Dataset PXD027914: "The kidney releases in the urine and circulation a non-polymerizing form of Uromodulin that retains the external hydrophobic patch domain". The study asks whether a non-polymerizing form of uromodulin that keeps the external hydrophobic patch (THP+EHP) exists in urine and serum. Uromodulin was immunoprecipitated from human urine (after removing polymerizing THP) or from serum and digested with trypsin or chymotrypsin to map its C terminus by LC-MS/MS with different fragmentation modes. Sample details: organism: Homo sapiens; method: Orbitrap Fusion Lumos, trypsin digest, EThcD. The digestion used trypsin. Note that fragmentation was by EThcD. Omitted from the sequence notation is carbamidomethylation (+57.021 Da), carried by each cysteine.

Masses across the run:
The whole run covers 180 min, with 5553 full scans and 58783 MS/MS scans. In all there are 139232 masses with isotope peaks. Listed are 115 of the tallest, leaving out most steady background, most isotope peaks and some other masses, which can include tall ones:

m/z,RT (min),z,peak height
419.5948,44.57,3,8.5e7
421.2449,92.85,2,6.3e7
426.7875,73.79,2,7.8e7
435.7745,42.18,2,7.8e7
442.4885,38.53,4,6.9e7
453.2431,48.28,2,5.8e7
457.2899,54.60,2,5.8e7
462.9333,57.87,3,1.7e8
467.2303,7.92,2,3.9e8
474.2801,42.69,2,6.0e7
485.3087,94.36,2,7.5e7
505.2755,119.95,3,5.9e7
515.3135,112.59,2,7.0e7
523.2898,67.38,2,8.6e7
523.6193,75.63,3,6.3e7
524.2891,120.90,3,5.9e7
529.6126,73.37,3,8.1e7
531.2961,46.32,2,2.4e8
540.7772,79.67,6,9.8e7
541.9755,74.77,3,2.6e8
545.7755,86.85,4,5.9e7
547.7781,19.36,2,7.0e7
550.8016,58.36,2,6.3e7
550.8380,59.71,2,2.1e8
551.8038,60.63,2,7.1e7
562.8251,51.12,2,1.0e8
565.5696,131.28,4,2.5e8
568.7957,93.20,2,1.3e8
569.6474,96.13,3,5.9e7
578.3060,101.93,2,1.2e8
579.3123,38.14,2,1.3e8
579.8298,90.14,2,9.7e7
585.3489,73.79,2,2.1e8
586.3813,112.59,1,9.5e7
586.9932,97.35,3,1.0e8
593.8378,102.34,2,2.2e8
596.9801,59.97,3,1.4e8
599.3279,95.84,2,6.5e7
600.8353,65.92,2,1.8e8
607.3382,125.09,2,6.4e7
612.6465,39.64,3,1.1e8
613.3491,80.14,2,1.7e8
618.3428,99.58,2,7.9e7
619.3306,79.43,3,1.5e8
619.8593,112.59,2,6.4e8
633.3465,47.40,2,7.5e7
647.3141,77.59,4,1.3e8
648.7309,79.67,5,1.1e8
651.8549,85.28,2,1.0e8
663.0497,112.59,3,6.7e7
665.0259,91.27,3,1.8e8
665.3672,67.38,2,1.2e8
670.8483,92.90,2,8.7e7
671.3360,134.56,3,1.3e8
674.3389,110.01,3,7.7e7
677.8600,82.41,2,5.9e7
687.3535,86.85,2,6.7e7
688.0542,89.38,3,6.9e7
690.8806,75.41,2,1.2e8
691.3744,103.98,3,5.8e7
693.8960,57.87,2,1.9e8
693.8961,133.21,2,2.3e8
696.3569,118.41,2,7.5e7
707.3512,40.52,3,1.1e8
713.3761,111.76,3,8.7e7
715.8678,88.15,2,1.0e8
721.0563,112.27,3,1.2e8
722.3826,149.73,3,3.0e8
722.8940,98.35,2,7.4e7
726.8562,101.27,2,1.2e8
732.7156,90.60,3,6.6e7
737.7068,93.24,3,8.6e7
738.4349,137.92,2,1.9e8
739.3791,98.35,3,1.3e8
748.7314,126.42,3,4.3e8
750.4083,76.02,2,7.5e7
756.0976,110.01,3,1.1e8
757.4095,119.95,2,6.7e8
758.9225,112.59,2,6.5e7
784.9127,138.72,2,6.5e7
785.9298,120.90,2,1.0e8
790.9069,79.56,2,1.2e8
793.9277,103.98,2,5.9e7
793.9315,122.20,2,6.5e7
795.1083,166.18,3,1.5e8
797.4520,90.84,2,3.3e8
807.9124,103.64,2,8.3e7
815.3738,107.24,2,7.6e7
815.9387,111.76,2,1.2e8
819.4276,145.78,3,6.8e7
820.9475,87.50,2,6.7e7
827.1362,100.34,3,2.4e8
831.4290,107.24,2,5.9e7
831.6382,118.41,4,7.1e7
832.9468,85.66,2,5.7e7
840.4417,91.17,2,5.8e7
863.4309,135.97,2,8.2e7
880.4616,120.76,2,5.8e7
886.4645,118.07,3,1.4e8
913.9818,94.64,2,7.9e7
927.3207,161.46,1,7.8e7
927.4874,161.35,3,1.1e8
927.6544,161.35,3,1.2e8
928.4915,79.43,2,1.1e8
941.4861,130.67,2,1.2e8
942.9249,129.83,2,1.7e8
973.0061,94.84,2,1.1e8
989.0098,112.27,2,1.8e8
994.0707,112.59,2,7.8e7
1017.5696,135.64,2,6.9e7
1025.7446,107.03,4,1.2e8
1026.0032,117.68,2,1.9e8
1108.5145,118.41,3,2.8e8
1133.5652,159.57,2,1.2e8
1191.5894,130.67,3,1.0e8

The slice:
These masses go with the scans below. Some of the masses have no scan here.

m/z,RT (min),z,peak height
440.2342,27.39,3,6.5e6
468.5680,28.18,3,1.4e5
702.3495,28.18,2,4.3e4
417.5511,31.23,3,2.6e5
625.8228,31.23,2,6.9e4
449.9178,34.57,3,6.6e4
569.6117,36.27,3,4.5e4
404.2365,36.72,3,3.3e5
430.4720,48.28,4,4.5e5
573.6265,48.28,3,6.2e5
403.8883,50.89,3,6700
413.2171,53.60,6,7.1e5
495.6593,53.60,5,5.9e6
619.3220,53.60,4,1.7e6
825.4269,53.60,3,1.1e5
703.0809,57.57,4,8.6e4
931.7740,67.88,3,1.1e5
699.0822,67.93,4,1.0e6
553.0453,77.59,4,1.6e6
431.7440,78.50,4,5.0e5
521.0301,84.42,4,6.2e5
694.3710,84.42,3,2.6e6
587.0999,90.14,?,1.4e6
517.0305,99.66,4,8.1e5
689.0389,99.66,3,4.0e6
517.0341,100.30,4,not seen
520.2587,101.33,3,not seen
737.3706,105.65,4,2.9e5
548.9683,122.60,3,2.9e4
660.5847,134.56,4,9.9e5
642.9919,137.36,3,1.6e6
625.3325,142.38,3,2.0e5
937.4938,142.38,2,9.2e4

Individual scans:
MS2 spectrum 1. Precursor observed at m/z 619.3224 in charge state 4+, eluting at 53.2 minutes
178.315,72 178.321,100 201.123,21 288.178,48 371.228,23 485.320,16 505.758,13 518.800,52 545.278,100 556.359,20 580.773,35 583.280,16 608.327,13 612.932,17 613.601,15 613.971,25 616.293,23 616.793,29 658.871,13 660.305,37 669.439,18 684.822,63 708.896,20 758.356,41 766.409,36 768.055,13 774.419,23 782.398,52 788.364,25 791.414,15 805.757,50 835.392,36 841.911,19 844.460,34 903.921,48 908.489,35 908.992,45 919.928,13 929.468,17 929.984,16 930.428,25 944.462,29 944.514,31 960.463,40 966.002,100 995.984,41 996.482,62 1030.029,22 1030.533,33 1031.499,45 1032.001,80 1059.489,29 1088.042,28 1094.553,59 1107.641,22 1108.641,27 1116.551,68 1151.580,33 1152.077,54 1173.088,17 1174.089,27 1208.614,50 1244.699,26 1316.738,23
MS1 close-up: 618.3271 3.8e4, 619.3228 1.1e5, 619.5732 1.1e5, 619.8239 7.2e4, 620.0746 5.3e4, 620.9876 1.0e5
Annotation:
ion	m/z
y15 2+	774.42
z5	485.32
z6	556.36
z7	669.44
z11	1107.64
z12	1244.70
z14 2+	708.90
z15 2+	766.41
z16 2+	844.46
z18 2+	908.49
z19 2+	966.00
z20 2+	1030.03
z21 2+	1094.55
z22 2+	1151.58
z22 3+	768.06
c2	288.18
c4	545.28
c5	660.31
c7	788.36
c8	944.46
c9	1059.49
c10 2+	580.77
c11 2+	616.29
c12 2+	684.82
c13 2+	758.36
c15 2+	835.39
c16 2+	903.92
c17 2+	960.46
c18 2+	995.98
c19 2+	1031.50
c20 2+	1088.04
c21 2+	1116.55
c22 2+	1173.09
c22 3+	782.40
z13+H	1316.74
c11 2+ M+1	616.79
z18 2+ M+1	908.99
c18 2+ M+1	996.48
z20 2+ M+1	1030.53
c19 2+ M+1	1032.00
z11 M+1	1108.64
z22 2+ M+1	1152.08
Call: RNEQDAGRDTAHFGPHLAALGLK
How sure: near certain, 99%
Runners-up: -

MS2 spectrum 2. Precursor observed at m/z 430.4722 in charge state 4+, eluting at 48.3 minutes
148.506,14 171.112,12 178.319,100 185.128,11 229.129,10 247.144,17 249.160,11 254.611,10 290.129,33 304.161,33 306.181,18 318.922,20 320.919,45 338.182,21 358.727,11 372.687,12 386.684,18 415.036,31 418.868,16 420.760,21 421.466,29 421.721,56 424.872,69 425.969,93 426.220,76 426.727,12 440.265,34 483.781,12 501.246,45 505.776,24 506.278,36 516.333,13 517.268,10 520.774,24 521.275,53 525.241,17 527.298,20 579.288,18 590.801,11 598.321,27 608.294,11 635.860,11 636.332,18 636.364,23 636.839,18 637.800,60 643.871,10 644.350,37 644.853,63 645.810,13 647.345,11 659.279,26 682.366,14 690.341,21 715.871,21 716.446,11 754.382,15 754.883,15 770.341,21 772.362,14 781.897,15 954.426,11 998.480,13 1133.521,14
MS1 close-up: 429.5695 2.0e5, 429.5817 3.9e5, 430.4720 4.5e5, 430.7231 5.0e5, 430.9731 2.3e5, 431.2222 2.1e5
Annotation:
ion	m/z
y7 2+	440.27
y8 2+	483.78
y9 2+	527.30
z11 2+	598.32
z14 2+	754.88
b5 2+	254.61
b6 2+	290.13
c5	525.24
c8	770.34
c10	954.43
c12 2+	590.80
c13 2+	647.35
c14 2+	715.87
y14-NH3 2+	754.38
p-H2O 4+	425.97
p-H2O 4+ M+1	426.22
Call: GHTDPASSSPIILHMR
How sure: near certain, 99%
Runners-up: -

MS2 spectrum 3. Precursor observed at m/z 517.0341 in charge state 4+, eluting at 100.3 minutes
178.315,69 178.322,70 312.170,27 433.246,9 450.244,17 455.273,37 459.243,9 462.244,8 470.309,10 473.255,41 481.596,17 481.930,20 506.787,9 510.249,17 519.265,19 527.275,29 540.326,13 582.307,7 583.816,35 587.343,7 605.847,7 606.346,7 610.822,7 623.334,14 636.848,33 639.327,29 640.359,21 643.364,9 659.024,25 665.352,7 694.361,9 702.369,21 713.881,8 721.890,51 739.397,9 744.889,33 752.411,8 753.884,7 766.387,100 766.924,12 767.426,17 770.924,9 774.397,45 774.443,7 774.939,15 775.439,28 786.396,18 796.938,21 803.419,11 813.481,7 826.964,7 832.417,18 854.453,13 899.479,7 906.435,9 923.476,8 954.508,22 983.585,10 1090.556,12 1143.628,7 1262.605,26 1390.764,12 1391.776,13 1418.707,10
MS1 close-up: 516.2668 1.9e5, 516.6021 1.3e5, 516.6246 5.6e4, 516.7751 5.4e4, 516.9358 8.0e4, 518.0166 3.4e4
Annotation:
ion	m/z
y10 2+	583.82
y12 2+	721.89
y12 3+	481.60
z8	923.48
z8 2+	462.24
z9 2+	519.27
z12 2+	713.88
z14 2+	826.96
b4	510.25
b5	623.33
b5 2+	312.17
b6	786.40
b7	899.48
b7 2+	450.24
b8 2+	506.79
c4	527.28
c5	640.36
c6	803.42
c9	1143.63
c13 2+	796.94
c14 2+	854.45
c16 2+	954.51
y12 3+ M+1	481.93
Call: HMQIIYLINAQHIDSLR
How sure: very likely, 90%
Runners-up: -

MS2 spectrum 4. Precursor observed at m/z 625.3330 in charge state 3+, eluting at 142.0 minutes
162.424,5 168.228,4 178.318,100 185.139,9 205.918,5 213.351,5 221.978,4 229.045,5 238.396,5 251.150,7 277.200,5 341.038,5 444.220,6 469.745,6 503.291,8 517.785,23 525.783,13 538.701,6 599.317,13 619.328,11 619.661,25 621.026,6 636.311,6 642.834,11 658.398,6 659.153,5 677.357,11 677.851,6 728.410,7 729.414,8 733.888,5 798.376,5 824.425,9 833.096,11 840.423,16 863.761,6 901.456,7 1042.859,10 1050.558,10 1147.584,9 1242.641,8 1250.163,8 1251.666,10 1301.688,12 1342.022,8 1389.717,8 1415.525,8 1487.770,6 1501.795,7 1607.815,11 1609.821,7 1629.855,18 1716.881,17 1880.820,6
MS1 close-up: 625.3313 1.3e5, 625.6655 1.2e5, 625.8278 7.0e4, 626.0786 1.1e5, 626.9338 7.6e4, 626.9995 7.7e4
Annotation:
ion	m/z
y4	503.29
y6	677.36
y7	824.43
y9 2+	517.79
z10	1147.58
z14	1607.82
b2	251.15
b7	840.42
b9	1050.56
b9 2+	525.78
b10 2+	599.32
b11 2+	642.83
c6	728.41
c11	1301.69
c13	1501.80
c14	1629.86
c15	1716.88
b13-H2O 2+	733.89
p-H2O 3+	619.33
p-NH3 3+	619.66
Call: HIEAFLEPLFSSLQSR
How sure: near certain, 99%
Runners-up: -

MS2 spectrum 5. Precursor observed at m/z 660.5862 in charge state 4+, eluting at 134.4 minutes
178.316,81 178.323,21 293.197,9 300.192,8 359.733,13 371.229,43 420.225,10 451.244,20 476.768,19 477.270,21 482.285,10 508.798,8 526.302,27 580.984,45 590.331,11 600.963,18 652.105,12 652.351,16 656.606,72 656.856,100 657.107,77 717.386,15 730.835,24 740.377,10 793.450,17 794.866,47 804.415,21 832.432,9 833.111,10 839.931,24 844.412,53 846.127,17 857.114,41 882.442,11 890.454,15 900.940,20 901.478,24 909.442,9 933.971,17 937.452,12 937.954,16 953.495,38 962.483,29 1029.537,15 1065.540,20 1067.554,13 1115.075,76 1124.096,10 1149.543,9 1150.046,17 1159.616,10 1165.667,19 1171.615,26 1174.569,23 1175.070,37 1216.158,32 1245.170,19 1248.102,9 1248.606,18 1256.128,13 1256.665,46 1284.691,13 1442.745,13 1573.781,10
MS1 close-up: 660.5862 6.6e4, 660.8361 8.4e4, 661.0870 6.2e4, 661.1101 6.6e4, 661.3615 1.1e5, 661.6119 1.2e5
Annotation:
ion	m/z
y12 2+	730.84
y13 2+	794.87
y15 2+	900.94
y15 3+	600.96
z8	953.50
z20 2+	1174.57
z21 2+	1248.10
b6	740.38
b7 2+	420.23
b8 2+	476.77
b9 2+	526.30
b10 2+	590.33
c2	293.20
c12	1442.75
c13	1573.78
c16 2+	937.45
c19 2+	1149.54
y9-H2O	1065.54
b8 2+ M+1	477.27
c16 2+ M+1	937.95
c19 2+ M+1	1150.05
z20 2+ M+1	1175.07
z21 2+ M+1	1248.61
Call: KFFPGYVLVQMDMNEGTWHLVK
How sure: near certain, 99%
Runners-up: -

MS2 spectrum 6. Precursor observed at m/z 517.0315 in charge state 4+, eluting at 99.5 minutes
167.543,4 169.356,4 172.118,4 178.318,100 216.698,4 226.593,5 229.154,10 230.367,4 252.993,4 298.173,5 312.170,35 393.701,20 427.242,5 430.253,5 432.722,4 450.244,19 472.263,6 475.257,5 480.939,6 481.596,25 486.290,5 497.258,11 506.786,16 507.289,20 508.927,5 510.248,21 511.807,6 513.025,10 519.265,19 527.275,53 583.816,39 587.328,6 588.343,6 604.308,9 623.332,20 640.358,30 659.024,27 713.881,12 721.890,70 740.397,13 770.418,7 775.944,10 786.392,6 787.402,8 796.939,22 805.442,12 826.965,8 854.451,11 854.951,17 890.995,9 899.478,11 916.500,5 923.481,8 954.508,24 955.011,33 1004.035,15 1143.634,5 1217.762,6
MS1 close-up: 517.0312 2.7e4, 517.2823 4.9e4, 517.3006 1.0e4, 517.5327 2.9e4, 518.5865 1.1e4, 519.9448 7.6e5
Same precursor as scan 3. The peaks in common include that scan's c16 2+, y10 2+, y12 2+, y12 3+, z8, z9 2+, z12 2+ and z14 2+.
Annotation:
ion	m/z
y6	740.40
y10 2+	583.82
y11 3+	427.24
y12 2+	721.89
y12 3+	481.60
z5	587.33
z8	923.48
z9 2+	519.27
z12 2+	713.88
z13 2+	770.42
z14 2+	826.97
z15 2+	891.00
b4	510.25
b5	623.33
b5 2+	312.17
b6	786.39
b6 2+	393.70
b7	899.48
b7 2+	450.24
b8 2+	506.79
c4	527.28
c5	640.36
c7	916.50
c9	1143.63
c13 2+	796.94
c14 2+	854.45
c16 2+	954.51
b8 2+ M+1	507.29
c14 2+ M+1	854.95
c16 2+ M+1	955.01
Call: HMQIIYLINAQHIDSLR
How sure: near certain, 99%
Runners-up: -

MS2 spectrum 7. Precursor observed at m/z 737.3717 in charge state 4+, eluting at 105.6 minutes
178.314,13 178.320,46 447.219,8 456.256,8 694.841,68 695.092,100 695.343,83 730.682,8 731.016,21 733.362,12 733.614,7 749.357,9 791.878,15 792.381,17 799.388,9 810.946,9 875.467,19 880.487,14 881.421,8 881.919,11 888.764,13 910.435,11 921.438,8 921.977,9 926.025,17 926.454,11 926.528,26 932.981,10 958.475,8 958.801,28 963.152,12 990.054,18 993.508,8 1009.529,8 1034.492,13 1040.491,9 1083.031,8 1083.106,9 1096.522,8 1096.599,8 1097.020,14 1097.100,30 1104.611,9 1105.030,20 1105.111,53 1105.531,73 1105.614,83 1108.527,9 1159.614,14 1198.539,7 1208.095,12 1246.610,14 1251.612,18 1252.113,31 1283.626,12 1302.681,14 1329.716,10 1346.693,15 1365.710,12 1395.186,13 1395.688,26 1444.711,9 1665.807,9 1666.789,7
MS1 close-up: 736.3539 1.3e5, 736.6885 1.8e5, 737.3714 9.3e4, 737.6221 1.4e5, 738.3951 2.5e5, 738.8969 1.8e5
Annotation:
ion	m/z
y18 3+	695.34
y25 4+	694.84
z11	1198.54
z14 2+	791.88
z18 2+	1034.49
z22 2+	1246.61
z26 3+	958.48
c5	456.26
c9	880.49
c10	1009.53
c13	1365.71
c15 2+	810.95
c16 2+	875.47
c17 2+	932.98
c22 2+	1208.10
c23 2+	1251.61
c26 2+	1395.19
y25 4+ M+1	695.09
z14 2+ M+1	792.38
c23 2+ M+1	1252.11
c26 2+ M+1	1395.69
Call: GLPNGLPVDEWGIRVEDCHPVGSSVTR
How sure: toss-up, 45%
Runners-up: GIPNGLPVDEWGIRVEDCHPVGSSVTR (toss-up, 45%)
These differ only by I and L, which have the same mass.

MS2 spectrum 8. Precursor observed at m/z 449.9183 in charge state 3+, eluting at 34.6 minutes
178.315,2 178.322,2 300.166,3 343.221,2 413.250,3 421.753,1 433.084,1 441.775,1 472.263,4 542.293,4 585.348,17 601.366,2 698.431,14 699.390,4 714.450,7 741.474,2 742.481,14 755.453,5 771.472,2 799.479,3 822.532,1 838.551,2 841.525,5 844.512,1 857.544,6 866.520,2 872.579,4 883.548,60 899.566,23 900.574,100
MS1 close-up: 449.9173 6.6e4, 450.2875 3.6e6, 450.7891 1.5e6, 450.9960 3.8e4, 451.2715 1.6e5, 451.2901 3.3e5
Annotation: none made
Call: no confident match

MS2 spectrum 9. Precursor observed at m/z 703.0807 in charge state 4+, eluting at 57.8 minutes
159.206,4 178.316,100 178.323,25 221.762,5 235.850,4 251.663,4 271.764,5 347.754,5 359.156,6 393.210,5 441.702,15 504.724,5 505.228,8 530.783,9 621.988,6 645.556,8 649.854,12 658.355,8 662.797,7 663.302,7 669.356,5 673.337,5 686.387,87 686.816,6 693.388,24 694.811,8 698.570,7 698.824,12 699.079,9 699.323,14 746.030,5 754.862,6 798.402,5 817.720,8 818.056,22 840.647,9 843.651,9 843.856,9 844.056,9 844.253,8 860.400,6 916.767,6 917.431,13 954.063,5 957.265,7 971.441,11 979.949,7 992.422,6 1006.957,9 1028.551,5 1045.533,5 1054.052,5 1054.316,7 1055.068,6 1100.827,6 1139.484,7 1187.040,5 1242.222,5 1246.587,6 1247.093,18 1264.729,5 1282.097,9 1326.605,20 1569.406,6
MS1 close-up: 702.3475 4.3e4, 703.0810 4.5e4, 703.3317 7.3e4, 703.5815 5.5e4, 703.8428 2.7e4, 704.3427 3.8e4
Annotation:
ion	m/z
y22 3+	817.72
y23 3+	860.40
y23 4+	645.56
z8 2+	505.23
z11 2+	662.80
z13 2+	754.86
z17 2+	971.44
z18 2+	1006.96
z23 2+	1282.10
b3	359.16
c6	669.36
c7	798.40
c23 2+	1246.59
c24 2+	1326.61
y8-NH3 2+	504.72
p-H2O 4+	698.57
p-NH3 4+	698.82
z11 2+ M+1	663.30
p-NH3 4+ M+1	699.08
p-NH3 4+ M+2	699.32
y22 3+ M+1	818.06
Call: TEQPPVEANAM[+15.9949]TLATVDQDGRPHCR
How sure: very likely, 90%
Runners-up: -

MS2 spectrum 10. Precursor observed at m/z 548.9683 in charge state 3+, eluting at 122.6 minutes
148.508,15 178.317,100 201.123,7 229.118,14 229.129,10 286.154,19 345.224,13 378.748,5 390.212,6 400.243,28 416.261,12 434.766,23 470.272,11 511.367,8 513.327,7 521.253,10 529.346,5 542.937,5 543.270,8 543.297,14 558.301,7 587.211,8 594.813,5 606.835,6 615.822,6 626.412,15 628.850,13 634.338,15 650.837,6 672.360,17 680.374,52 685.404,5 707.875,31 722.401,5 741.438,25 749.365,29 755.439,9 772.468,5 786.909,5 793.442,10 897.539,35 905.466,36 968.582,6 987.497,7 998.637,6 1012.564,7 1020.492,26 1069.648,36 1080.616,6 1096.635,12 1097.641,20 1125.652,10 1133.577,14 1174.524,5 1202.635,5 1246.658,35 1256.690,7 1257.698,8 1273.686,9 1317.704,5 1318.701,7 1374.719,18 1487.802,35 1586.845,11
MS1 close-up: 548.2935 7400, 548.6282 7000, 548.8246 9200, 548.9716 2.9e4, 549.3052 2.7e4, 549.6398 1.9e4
Annotation:
ion	m/z
y3	345.22
y4	416.26
y5	529.35
y12 2+	680.37
z4	400.24
z5	513.33
z6	626.41
z7	741.44
z8	897.54
z9	1012.56
z10	1125.65
z11	1256.69
z11 2+	628.85
z12 2+	672.36
b2	286.15
b11 2+	650.84
c3	390.21
c4	521.25
c5	634.34
c6	749.37
c7	905.47
c8	1020.49
c9	1133.58
c10	1246.66
c11	1317.70
c12	1374.72
c13	1487.80
z11+H	1257.70
p-NH3 3+	543.30
internal LD-CO	201.12
internal LD	229.12
c11 M+1	1318.70
Call: WVSMLDRDILAGLR
How sure: near certain, 99%
Runners-up: -

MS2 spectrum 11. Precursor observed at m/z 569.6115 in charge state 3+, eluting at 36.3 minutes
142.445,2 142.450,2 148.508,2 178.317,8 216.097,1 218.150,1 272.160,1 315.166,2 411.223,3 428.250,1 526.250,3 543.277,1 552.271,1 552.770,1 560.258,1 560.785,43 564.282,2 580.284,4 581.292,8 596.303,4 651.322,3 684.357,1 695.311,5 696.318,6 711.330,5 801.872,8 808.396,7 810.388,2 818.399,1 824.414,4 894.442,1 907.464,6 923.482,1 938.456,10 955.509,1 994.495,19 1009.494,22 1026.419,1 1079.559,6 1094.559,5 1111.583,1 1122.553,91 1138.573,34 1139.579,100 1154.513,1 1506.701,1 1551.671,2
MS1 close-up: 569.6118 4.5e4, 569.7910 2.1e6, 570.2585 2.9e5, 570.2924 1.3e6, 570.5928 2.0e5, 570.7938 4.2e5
Annotation:
ion	m/z
y2	218.15
c13	1506.70
y10-NH3 2+	560.26
b7-NH3	810.39
Call: MPQLTQQSAQM[+15.9949]TQAK
How sure: long shot, 30%
Runners-up: M[+15.9949]PQLTQQSAQMTQAK (long shot, 30%)
Localization is not certain.
Probable co-eluting peptide: QSVLDSYQAK/2 at m/z 569.79, with b2 216.10, b3 315.17, b4 428.25, b5 543.28, y5 596.30, y6 711.33, y7 824.41, y8 923.48

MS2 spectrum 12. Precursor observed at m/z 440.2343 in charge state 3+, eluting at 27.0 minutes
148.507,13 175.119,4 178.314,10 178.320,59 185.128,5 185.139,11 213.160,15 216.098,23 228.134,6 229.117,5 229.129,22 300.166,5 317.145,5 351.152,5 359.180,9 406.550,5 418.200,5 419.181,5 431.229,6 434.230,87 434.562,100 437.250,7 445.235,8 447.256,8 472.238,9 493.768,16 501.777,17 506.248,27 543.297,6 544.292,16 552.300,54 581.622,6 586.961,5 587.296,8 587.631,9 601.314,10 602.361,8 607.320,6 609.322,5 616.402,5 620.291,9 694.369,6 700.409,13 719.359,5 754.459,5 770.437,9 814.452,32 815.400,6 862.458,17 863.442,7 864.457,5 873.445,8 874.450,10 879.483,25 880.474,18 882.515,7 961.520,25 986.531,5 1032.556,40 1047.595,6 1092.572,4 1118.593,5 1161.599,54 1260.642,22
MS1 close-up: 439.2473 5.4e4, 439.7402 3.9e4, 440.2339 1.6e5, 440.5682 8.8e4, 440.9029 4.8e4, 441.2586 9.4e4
Annotation: none made
Call: unknown

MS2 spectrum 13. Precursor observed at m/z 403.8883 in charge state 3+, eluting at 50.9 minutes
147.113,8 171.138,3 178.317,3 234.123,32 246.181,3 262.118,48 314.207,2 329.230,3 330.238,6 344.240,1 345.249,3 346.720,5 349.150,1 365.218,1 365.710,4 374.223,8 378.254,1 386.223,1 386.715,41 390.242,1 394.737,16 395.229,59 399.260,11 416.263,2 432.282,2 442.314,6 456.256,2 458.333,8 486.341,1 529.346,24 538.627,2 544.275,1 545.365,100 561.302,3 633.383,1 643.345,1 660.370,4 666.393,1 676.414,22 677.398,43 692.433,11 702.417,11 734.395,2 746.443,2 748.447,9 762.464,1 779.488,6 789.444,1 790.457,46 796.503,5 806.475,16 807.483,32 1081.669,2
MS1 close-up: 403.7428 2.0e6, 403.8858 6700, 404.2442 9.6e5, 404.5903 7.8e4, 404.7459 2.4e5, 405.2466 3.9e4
Annotation: none made
Call: no reliable match
Seems to contain ions of: NFSLVVK/2 at m/z 403.74, with y1 147.11, y2 246.18, b2 262.12, y3 345.25, b3 349.15, y4 458.33, y5 545.37, b5 561.30, b6 660.37, y6 692.43

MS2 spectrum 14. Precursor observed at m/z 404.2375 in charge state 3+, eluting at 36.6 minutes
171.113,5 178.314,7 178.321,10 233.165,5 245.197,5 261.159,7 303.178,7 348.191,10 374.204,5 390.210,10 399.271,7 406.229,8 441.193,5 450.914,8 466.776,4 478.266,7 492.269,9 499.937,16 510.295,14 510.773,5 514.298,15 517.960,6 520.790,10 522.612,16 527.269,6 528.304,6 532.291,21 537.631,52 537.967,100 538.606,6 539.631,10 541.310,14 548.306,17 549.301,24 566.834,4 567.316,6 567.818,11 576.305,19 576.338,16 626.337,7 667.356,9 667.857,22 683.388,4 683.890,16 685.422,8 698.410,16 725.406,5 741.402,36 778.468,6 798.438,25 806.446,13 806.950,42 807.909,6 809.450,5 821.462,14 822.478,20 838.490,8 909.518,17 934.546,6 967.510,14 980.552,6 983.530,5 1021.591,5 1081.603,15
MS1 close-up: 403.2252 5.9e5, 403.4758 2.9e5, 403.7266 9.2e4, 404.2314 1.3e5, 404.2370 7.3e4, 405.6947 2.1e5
Annotation:
ion	m/z
y9	983.53
y9 2+	492.27
z4	528.30
z6	698.41
z9	967.51
z10 2+	548.31
c2	245.20
c4	399.27
c5	514.30
c8	821.46
c9	934.55
c10 2+	541.31
y7-H2O 2+	406.23
Call: VKGPDAVHLFK
How sure: near certain, 99%
Runners-up: -

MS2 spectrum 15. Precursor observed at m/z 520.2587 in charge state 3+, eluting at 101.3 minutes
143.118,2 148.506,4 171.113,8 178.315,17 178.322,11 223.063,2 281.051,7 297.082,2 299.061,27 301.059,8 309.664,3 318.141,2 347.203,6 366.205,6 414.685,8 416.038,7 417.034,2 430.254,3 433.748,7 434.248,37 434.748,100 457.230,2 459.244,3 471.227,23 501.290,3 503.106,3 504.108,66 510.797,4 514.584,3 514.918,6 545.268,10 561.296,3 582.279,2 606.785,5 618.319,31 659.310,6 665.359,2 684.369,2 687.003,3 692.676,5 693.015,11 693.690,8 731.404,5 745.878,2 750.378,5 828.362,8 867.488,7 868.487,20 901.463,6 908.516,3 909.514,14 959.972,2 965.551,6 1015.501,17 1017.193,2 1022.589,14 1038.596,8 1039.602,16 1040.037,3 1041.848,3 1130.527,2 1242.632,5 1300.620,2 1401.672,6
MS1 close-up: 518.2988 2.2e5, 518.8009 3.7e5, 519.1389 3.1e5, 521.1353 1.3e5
Annotation:
ion	m/z
y3	347.20
y5	561.30
y6	618.32
y6 2+	309.66
y7	731.40
y7 2+	366.21
y8 2+	459.24
z4	430.25
z8	901.46
z11	1242.63
b7	828.36
c3	318.14
c5	545.27
c6	659.31
c9	1015.50
c10	1130.53
c12	1300.62
c13	1401.67
p-NH3 3+	514.58
p-NH3 3+ M+1	514.92
Call: ADNLNNWLGDVATR
How sure: near certain, 99%
Runners-up: -

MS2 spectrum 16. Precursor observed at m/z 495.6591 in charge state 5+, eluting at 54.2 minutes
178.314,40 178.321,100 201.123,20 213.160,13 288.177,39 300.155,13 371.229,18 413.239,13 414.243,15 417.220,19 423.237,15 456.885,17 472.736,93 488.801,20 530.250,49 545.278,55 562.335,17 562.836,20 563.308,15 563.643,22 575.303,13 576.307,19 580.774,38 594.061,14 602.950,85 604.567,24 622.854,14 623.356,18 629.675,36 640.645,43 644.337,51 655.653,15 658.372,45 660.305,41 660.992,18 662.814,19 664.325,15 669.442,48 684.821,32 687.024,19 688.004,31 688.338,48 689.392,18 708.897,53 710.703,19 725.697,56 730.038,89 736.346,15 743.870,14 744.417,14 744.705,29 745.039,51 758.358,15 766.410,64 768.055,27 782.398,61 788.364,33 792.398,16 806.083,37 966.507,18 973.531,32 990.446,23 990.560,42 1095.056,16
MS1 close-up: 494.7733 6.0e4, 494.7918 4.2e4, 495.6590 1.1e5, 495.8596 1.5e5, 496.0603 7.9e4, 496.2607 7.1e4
The same neutral mass as scan 1, in a different charge state. Shared peaks include scan 1's c10 2+, c12 2+, c13 2+, c22 3+, z7, z14 2+, z15 2+ and z22 3+.
Annotation:
ion	m/z
y10 2+	488.80
y11 2+	562.34
z7	669.44
z12 2+	622.85
z13 2+	658.37
z14 2+	708.90
z15 2+	766.41
z16 3+	563.31
z19 3+	644.34
z20 3+	687.02
z21 3+	730.04
z22 3+	768.06
c2	288.18
c3	417.22
c4	545.28
c5	660.31
c7	788.36
c8 2+	472.74
c9 2+	530.25
c10 2+	580.77
c12 2+	684.82
c12 3+	456.89
c13 2+	758.36
c16 3+	602.95
c17 3+	640.65
c18 3+	664.33
c19 3+	688.00
c20 3+	725.70
c21 3+	744.71
c22 3+	782.40
y11 2+ M+1	562.84
z16 3+ M+1	563.64
z12 2+ M+1	623.36
c19 3+ M+1	688.34
c21 3+ M+1	745.04
Call: RNEQDAGRDTAHFGPHLAALGLK
How sure: near certain, 99%
Runners-up: -

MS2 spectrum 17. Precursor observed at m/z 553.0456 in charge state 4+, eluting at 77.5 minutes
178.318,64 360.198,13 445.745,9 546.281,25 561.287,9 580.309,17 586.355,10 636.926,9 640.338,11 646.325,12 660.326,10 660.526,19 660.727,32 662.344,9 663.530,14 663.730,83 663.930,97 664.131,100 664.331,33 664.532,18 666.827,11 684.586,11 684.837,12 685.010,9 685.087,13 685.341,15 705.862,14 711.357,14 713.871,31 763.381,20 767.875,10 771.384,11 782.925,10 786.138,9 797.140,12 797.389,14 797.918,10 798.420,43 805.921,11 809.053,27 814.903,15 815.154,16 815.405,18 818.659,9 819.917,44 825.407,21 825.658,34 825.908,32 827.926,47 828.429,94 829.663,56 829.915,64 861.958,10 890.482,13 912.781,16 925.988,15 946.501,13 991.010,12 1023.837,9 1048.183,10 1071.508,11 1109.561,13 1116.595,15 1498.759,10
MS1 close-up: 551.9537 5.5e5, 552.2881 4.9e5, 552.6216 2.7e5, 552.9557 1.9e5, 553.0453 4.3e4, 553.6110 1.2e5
Annotation:
ion	m/z
y17 3+	580.31
z15 2+	782.93
z17 2+	861.96
z18 2+	925.99
c3	360.20
c6	646.33
c15 2+	797.92
Call: RGEQGTDKVDGLLAHLDSGLK
How sure: toss-up, 45%
Runners-up: -

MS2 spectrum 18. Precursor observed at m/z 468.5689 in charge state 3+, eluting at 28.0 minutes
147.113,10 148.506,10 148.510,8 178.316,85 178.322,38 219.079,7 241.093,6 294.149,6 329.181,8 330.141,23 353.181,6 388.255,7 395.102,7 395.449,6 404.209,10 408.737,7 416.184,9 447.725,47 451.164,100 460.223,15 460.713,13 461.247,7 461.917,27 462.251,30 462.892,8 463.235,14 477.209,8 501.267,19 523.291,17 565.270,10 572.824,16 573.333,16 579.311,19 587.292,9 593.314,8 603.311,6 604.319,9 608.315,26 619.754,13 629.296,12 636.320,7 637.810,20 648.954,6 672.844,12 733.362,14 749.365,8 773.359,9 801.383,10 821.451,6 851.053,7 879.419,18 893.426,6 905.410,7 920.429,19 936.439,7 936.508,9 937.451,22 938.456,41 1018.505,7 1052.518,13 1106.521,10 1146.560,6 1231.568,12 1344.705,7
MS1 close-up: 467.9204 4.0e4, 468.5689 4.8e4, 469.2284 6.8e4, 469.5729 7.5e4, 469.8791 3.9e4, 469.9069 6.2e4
Annotation:
ion	m/z
y1	147.11
y3	388.26
y5	573.33
z7	801.38
z11	1231.57
b5	587.29
b5 2+	294.15
b7 2+	416.18
b10 2+	565.27
b11 2+	629.30
c5	604.32
c6	733.36
c8	905.41
c10	1146.56
c11 2+	637.81
c5-H	603.31
p-NH3 3+	462.89
Call: RFPADEDGQLQK
How sure: very likely, 85%
Runners-up: -

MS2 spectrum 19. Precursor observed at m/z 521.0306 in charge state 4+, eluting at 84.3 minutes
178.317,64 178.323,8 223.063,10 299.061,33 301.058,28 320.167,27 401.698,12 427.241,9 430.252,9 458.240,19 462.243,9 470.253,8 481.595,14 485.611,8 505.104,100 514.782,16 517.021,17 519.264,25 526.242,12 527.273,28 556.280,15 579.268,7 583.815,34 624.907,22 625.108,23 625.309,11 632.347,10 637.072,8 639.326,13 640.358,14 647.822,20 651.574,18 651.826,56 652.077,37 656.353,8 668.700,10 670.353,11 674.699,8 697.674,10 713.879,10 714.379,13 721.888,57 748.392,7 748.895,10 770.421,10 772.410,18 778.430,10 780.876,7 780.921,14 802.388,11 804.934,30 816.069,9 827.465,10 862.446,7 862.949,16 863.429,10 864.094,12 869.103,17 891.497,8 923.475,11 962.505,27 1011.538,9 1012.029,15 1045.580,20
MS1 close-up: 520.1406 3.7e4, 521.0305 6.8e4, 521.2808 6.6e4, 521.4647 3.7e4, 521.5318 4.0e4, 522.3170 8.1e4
Relative to scan 3, the neutral mass is about 15.99 Da heavier. Shared peaks include scan 3's y10 2+, y12 2+, y12 3+, z8, z8 2+, z9 2+ and z12 2+. Shifted by that mass, divided by the ion's charge: scan 3's b4 to 526.24, b5 to 639.33, b5 2+ to 320.17, b6 to 802.39, b7 2+ to 458.24.
Annotation:
ion	m/z
y8 2+	470.25
y9 2+	527.27
y10 2+	583.82
y11 2+	640.36
y11 3+	427.24
y12 2+	721.89
y12 3+	481.60
y13 2+	778.43
z8	923.48
z8 2+	462.24
z9 2+	519.26
z11 2+	632.35
z12 2+	713.88
z13 2+	770.42
b4	526.24
b5	639.33
b5 2+	320.17
b6	802.39
b6 2+	401.70
b7 2+	458.24
b8 2+	514.78
c5	656.35
c8	1045.58
c12 2+	748.39
c13 2+	804.93
c14 2+	862.45
c16 2+	962.51
b8-NH3	1011.54
z12 2+ M+1	714.38
c12 2+ M+1	748.90
Call: HM[+15.9949]QIIYLINAQHIDSLR
How sure: near certain, 99%
Runners-up: -

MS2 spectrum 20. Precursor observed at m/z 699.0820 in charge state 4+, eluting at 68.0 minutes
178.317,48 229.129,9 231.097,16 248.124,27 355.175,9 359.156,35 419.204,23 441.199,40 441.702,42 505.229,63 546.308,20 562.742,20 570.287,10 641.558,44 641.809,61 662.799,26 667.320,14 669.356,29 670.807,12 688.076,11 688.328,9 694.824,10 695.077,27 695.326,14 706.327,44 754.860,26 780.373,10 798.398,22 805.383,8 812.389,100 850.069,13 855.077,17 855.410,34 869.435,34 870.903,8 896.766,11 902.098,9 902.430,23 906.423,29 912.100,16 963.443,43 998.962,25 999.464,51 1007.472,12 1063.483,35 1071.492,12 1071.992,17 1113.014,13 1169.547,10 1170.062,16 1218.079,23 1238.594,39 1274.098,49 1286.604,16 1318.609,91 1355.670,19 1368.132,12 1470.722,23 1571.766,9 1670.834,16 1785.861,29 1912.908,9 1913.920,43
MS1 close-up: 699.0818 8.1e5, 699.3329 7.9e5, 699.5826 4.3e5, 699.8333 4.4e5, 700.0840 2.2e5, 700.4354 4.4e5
Relative to scan 9, this peptide measures about 15.99 Da lighter. Recurring here: scan 9's b3, c6, c7, z8 2+, z11 2+ and z13 2+. Moved by the same mass, divided by the ion's charge: scan 9's c23 2+ to 1238.59, c24 2+ to 1318.61, y22 3+ to 812.39, y23 3+ to 855.08, y23 4+ to 641.56.
Annotation:
ion	m/z
y11 2+	670.81
y12 2+	706.33
y19 2+	1071.49
y21 2+	1169.55
y22 2+	1218.08
y22 3+	812.39
y23 3+	855.08
y23 4+	641.56
z5 2+	355.18
z7 2+	441.20
z8 2+	505.23
z9 2+	562.74
z11 2+	662.80
z13 2+	754.86
z14 2+	805.38
z15 2+	870.90
z16 2+	906.42
z17 2+	963.44
z18 2+	998.96
z19 2+	1063.48
z23 2+	1274.10
b2	231.10
b3	359.16
c2	248.12
c5	570.29
c6	669.36
c7	798.40
c8	869.44
c12	1286.60
c14	1470.72
c15	1571.77
c16	1670.83
c17	1785.86
c18	1913.92
c22 2+	1170.06
c23 2+	1238.59
c24 2+	1318.61
c18-H	1912.91
p-NH3 4+	694.82
z7 2+ M+1	441.70
y23 4+ M+1	641.81
p-NH3 4+ M+1	695.08
p-NH3 4+ M+2	695.33
y23 3+ M+1	855.41
z18 2+ M+1	999.46
y19 2+ M+1	1071.99
Call: TEQPPVEANAMTLATVDQDGRPHCR
How sure: near certain, 99%
Runners-up: -

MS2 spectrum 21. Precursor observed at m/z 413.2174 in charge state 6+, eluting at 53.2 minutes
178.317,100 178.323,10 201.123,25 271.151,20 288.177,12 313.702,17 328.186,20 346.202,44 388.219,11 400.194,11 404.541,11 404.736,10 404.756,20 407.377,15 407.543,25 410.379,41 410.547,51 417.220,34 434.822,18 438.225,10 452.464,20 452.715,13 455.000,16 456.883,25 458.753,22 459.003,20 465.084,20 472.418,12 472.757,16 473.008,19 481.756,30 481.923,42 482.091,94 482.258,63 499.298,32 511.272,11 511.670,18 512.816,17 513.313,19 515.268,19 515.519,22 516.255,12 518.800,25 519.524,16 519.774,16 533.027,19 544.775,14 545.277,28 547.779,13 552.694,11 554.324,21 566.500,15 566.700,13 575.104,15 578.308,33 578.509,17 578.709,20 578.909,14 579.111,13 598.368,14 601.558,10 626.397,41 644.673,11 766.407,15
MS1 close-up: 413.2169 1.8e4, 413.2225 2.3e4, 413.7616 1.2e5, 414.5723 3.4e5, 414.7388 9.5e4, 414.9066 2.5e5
The same neutral mass as scan 1, at another charge and at about the same time. The peaks in common include scan 1's c2, c4 and z15 2+.
Annotation:
ion	m/z
z11 2+	554.32
z15 2+	766.41
z15 3+	511.27
b2	271.15
b3	400.19
c2	288.18
c3	417.22
c4	545.28
c12 3+	456.88
p-NH3 6+	410.38
p-NH3 6+ M+1	410.55
Call: RNEQDAGRDTAHFGPHLAALGLK
How sure: toss-up, 60%
Runners-up: -

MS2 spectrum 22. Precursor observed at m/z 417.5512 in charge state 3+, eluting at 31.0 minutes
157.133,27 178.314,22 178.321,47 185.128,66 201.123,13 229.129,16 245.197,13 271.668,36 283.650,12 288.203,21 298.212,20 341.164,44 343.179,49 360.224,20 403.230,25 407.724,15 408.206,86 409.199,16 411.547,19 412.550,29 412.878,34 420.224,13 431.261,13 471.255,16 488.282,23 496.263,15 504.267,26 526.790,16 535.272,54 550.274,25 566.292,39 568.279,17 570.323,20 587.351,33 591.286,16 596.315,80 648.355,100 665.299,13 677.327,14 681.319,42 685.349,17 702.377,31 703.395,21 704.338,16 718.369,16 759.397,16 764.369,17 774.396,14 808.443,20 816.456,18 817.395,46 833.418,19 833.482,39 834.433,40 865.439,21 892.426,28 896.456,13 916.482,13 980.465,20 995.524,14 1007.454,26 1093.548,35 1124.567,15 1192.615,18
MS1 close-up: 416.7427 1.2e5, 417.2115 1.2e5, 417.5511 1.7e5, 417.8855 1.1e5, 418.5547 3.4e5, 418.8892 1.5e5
Annotation:
ion	m/z
y2	288.20
y3	403.23
y4	566.29
y4 2+	283.65
y5	681.32
y5 2+	341.16
z4	550.27
z5	665.30
z6	764.37
z8	892.43
z9	1007.45
z10 2+	568.28
b5	471.26
b6	570.32
b7	685.35
b7 2+	343.18
c2	245.20
c3	360.22
c4	431.26
c5	488.28
c6	587.35
c7	702.38
c8	865.44
c9	980.47
c10	1093.55
p-H2O 3+	411.55
Call: VKDAGVDYDLR
How sure: near certain, 99%
Runners-up: -

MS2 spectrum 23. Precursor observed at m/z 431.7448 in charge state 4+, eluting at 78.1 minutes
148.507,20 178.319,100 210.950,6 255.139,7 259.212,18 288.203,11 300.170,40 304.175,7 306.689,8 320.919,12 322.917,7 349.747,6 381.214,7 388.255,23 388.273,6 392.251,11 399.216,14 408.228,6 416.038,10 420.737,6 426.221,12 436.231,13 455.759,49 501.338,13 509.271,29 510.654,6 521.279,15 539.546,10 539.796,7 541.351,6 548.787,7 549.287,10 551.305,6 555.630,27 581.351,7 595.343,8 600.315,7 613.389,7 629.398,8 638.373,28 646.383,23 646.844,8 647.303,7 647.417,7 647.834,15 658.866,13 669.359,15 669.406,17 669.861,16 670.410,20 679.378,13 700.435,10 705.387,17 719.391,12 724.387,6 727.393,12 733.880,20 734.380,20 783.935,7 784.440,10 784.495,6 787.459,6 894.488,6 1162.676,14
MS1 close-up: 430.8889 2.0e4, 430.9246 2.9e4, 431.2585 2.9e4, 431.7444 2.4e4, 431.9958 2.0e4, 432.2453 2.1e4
Annotation:
ion	m/z
y2	288.20
y7 2+	399.22
y8 2+	455.76
y8 3+	304.18
y9 2+	521.28
z5	595.34
z6	724.39
z8	894.49
z10 2+	548.79
z12 2+	669.36
z13 2+	733.88
b5 2+	306.69
c2	259.21
c3	388.26
c4	501.34
c5	629.40
c6	700.44
c12 2+	658.87
c13 2+	727.39
c14 2+	783.94
z12 2+ M+1	669.86
z13 2+ M+1	734.38
c14 2+ M+1	784.44
Call: LKELQAMLGESVHLR
How sure: near certain, 99%
Runners-up: -
Probable co-eluting peptide: KIWLAGLGAYAK/3 at m/z 430.92, with y3 381.21, y5 509.27, b4 541.35, b6 669.41, y7 679.38

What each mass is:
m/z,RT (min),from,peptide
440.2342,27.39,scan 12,unlabelled
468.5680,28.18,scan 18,RFPADEDGQLQK
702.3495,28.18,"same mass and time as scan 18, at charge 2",RFPADEDGQLQK
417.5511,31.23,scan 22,VKDAGVDYDLR
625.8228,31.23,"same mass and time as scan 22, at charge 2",VKDAGVDYDLR
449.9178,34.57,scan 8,unlabelled
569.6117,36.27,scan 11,MPQLTQQSAQM[+15.9949]TQAK (only a guess)
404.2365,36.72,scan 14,VKGPDAVHLFK
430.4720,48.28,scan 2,GHTDPASSSPIILHMR
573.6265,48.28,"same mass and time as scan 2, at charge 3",GHTDPASSSPIILHMR
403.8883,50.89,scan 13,unlabelled
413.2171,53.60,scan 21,RNEQDAGRDTAHFGPHLAALGLK (uncertain)
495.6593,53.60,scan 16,RNEQDAGRDTAHFGPHLAALGLK
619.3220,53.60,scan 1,RNEQDAGRDTAHFGPHLAALGLK
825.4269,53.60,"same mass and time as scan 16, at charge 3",RNEQDAGRDTAHFGPHLAALGLK
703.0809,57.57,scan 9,TEQPPVEANAM[+15.9949]TLATVDQDGRPHCR
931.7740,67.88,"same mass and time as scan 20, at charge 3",TEQPPVEANAMTLATVDQDGRPHCR
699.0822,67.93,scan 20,TEQPPVEANAMTLATVDQDGRPHCR
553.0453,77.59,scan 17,RGEQGTDKVDGLLAHLDSGLK (only a guess)
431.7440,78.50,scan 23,LKELQAMLGESVHLR
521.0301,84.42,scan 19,HM[+15.9949]QIIYLINAQHIDSLR
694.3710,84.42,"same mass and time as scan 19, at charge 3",HM[+15.9949]QIIYLINAQHIDSLR
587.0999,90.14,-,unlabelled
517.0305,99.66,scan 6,HMQIIYLINAQHIDSLR
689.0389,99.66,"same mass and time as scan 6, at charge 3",HMQIIYLINAQHIDSLR
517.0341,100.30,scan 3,HMQIIYLINAQHIDSLR
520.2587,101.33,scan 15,ADNLNNWLGDVATR
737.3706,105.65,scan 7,GLPNGLPVDEWGIRVEDCHPVGSSVTR (I or L uncertain)
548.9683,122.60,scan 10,WVSMLDRDILAGLR
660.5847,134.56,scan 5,KFFPGYVLVQMDMNEGTWHLVK
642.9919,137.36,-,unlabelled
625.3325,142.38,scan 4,HIEAFLEPLFSSLQSR
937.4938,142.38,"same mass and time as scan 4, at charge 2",HIEAFLEPLFSSLQSR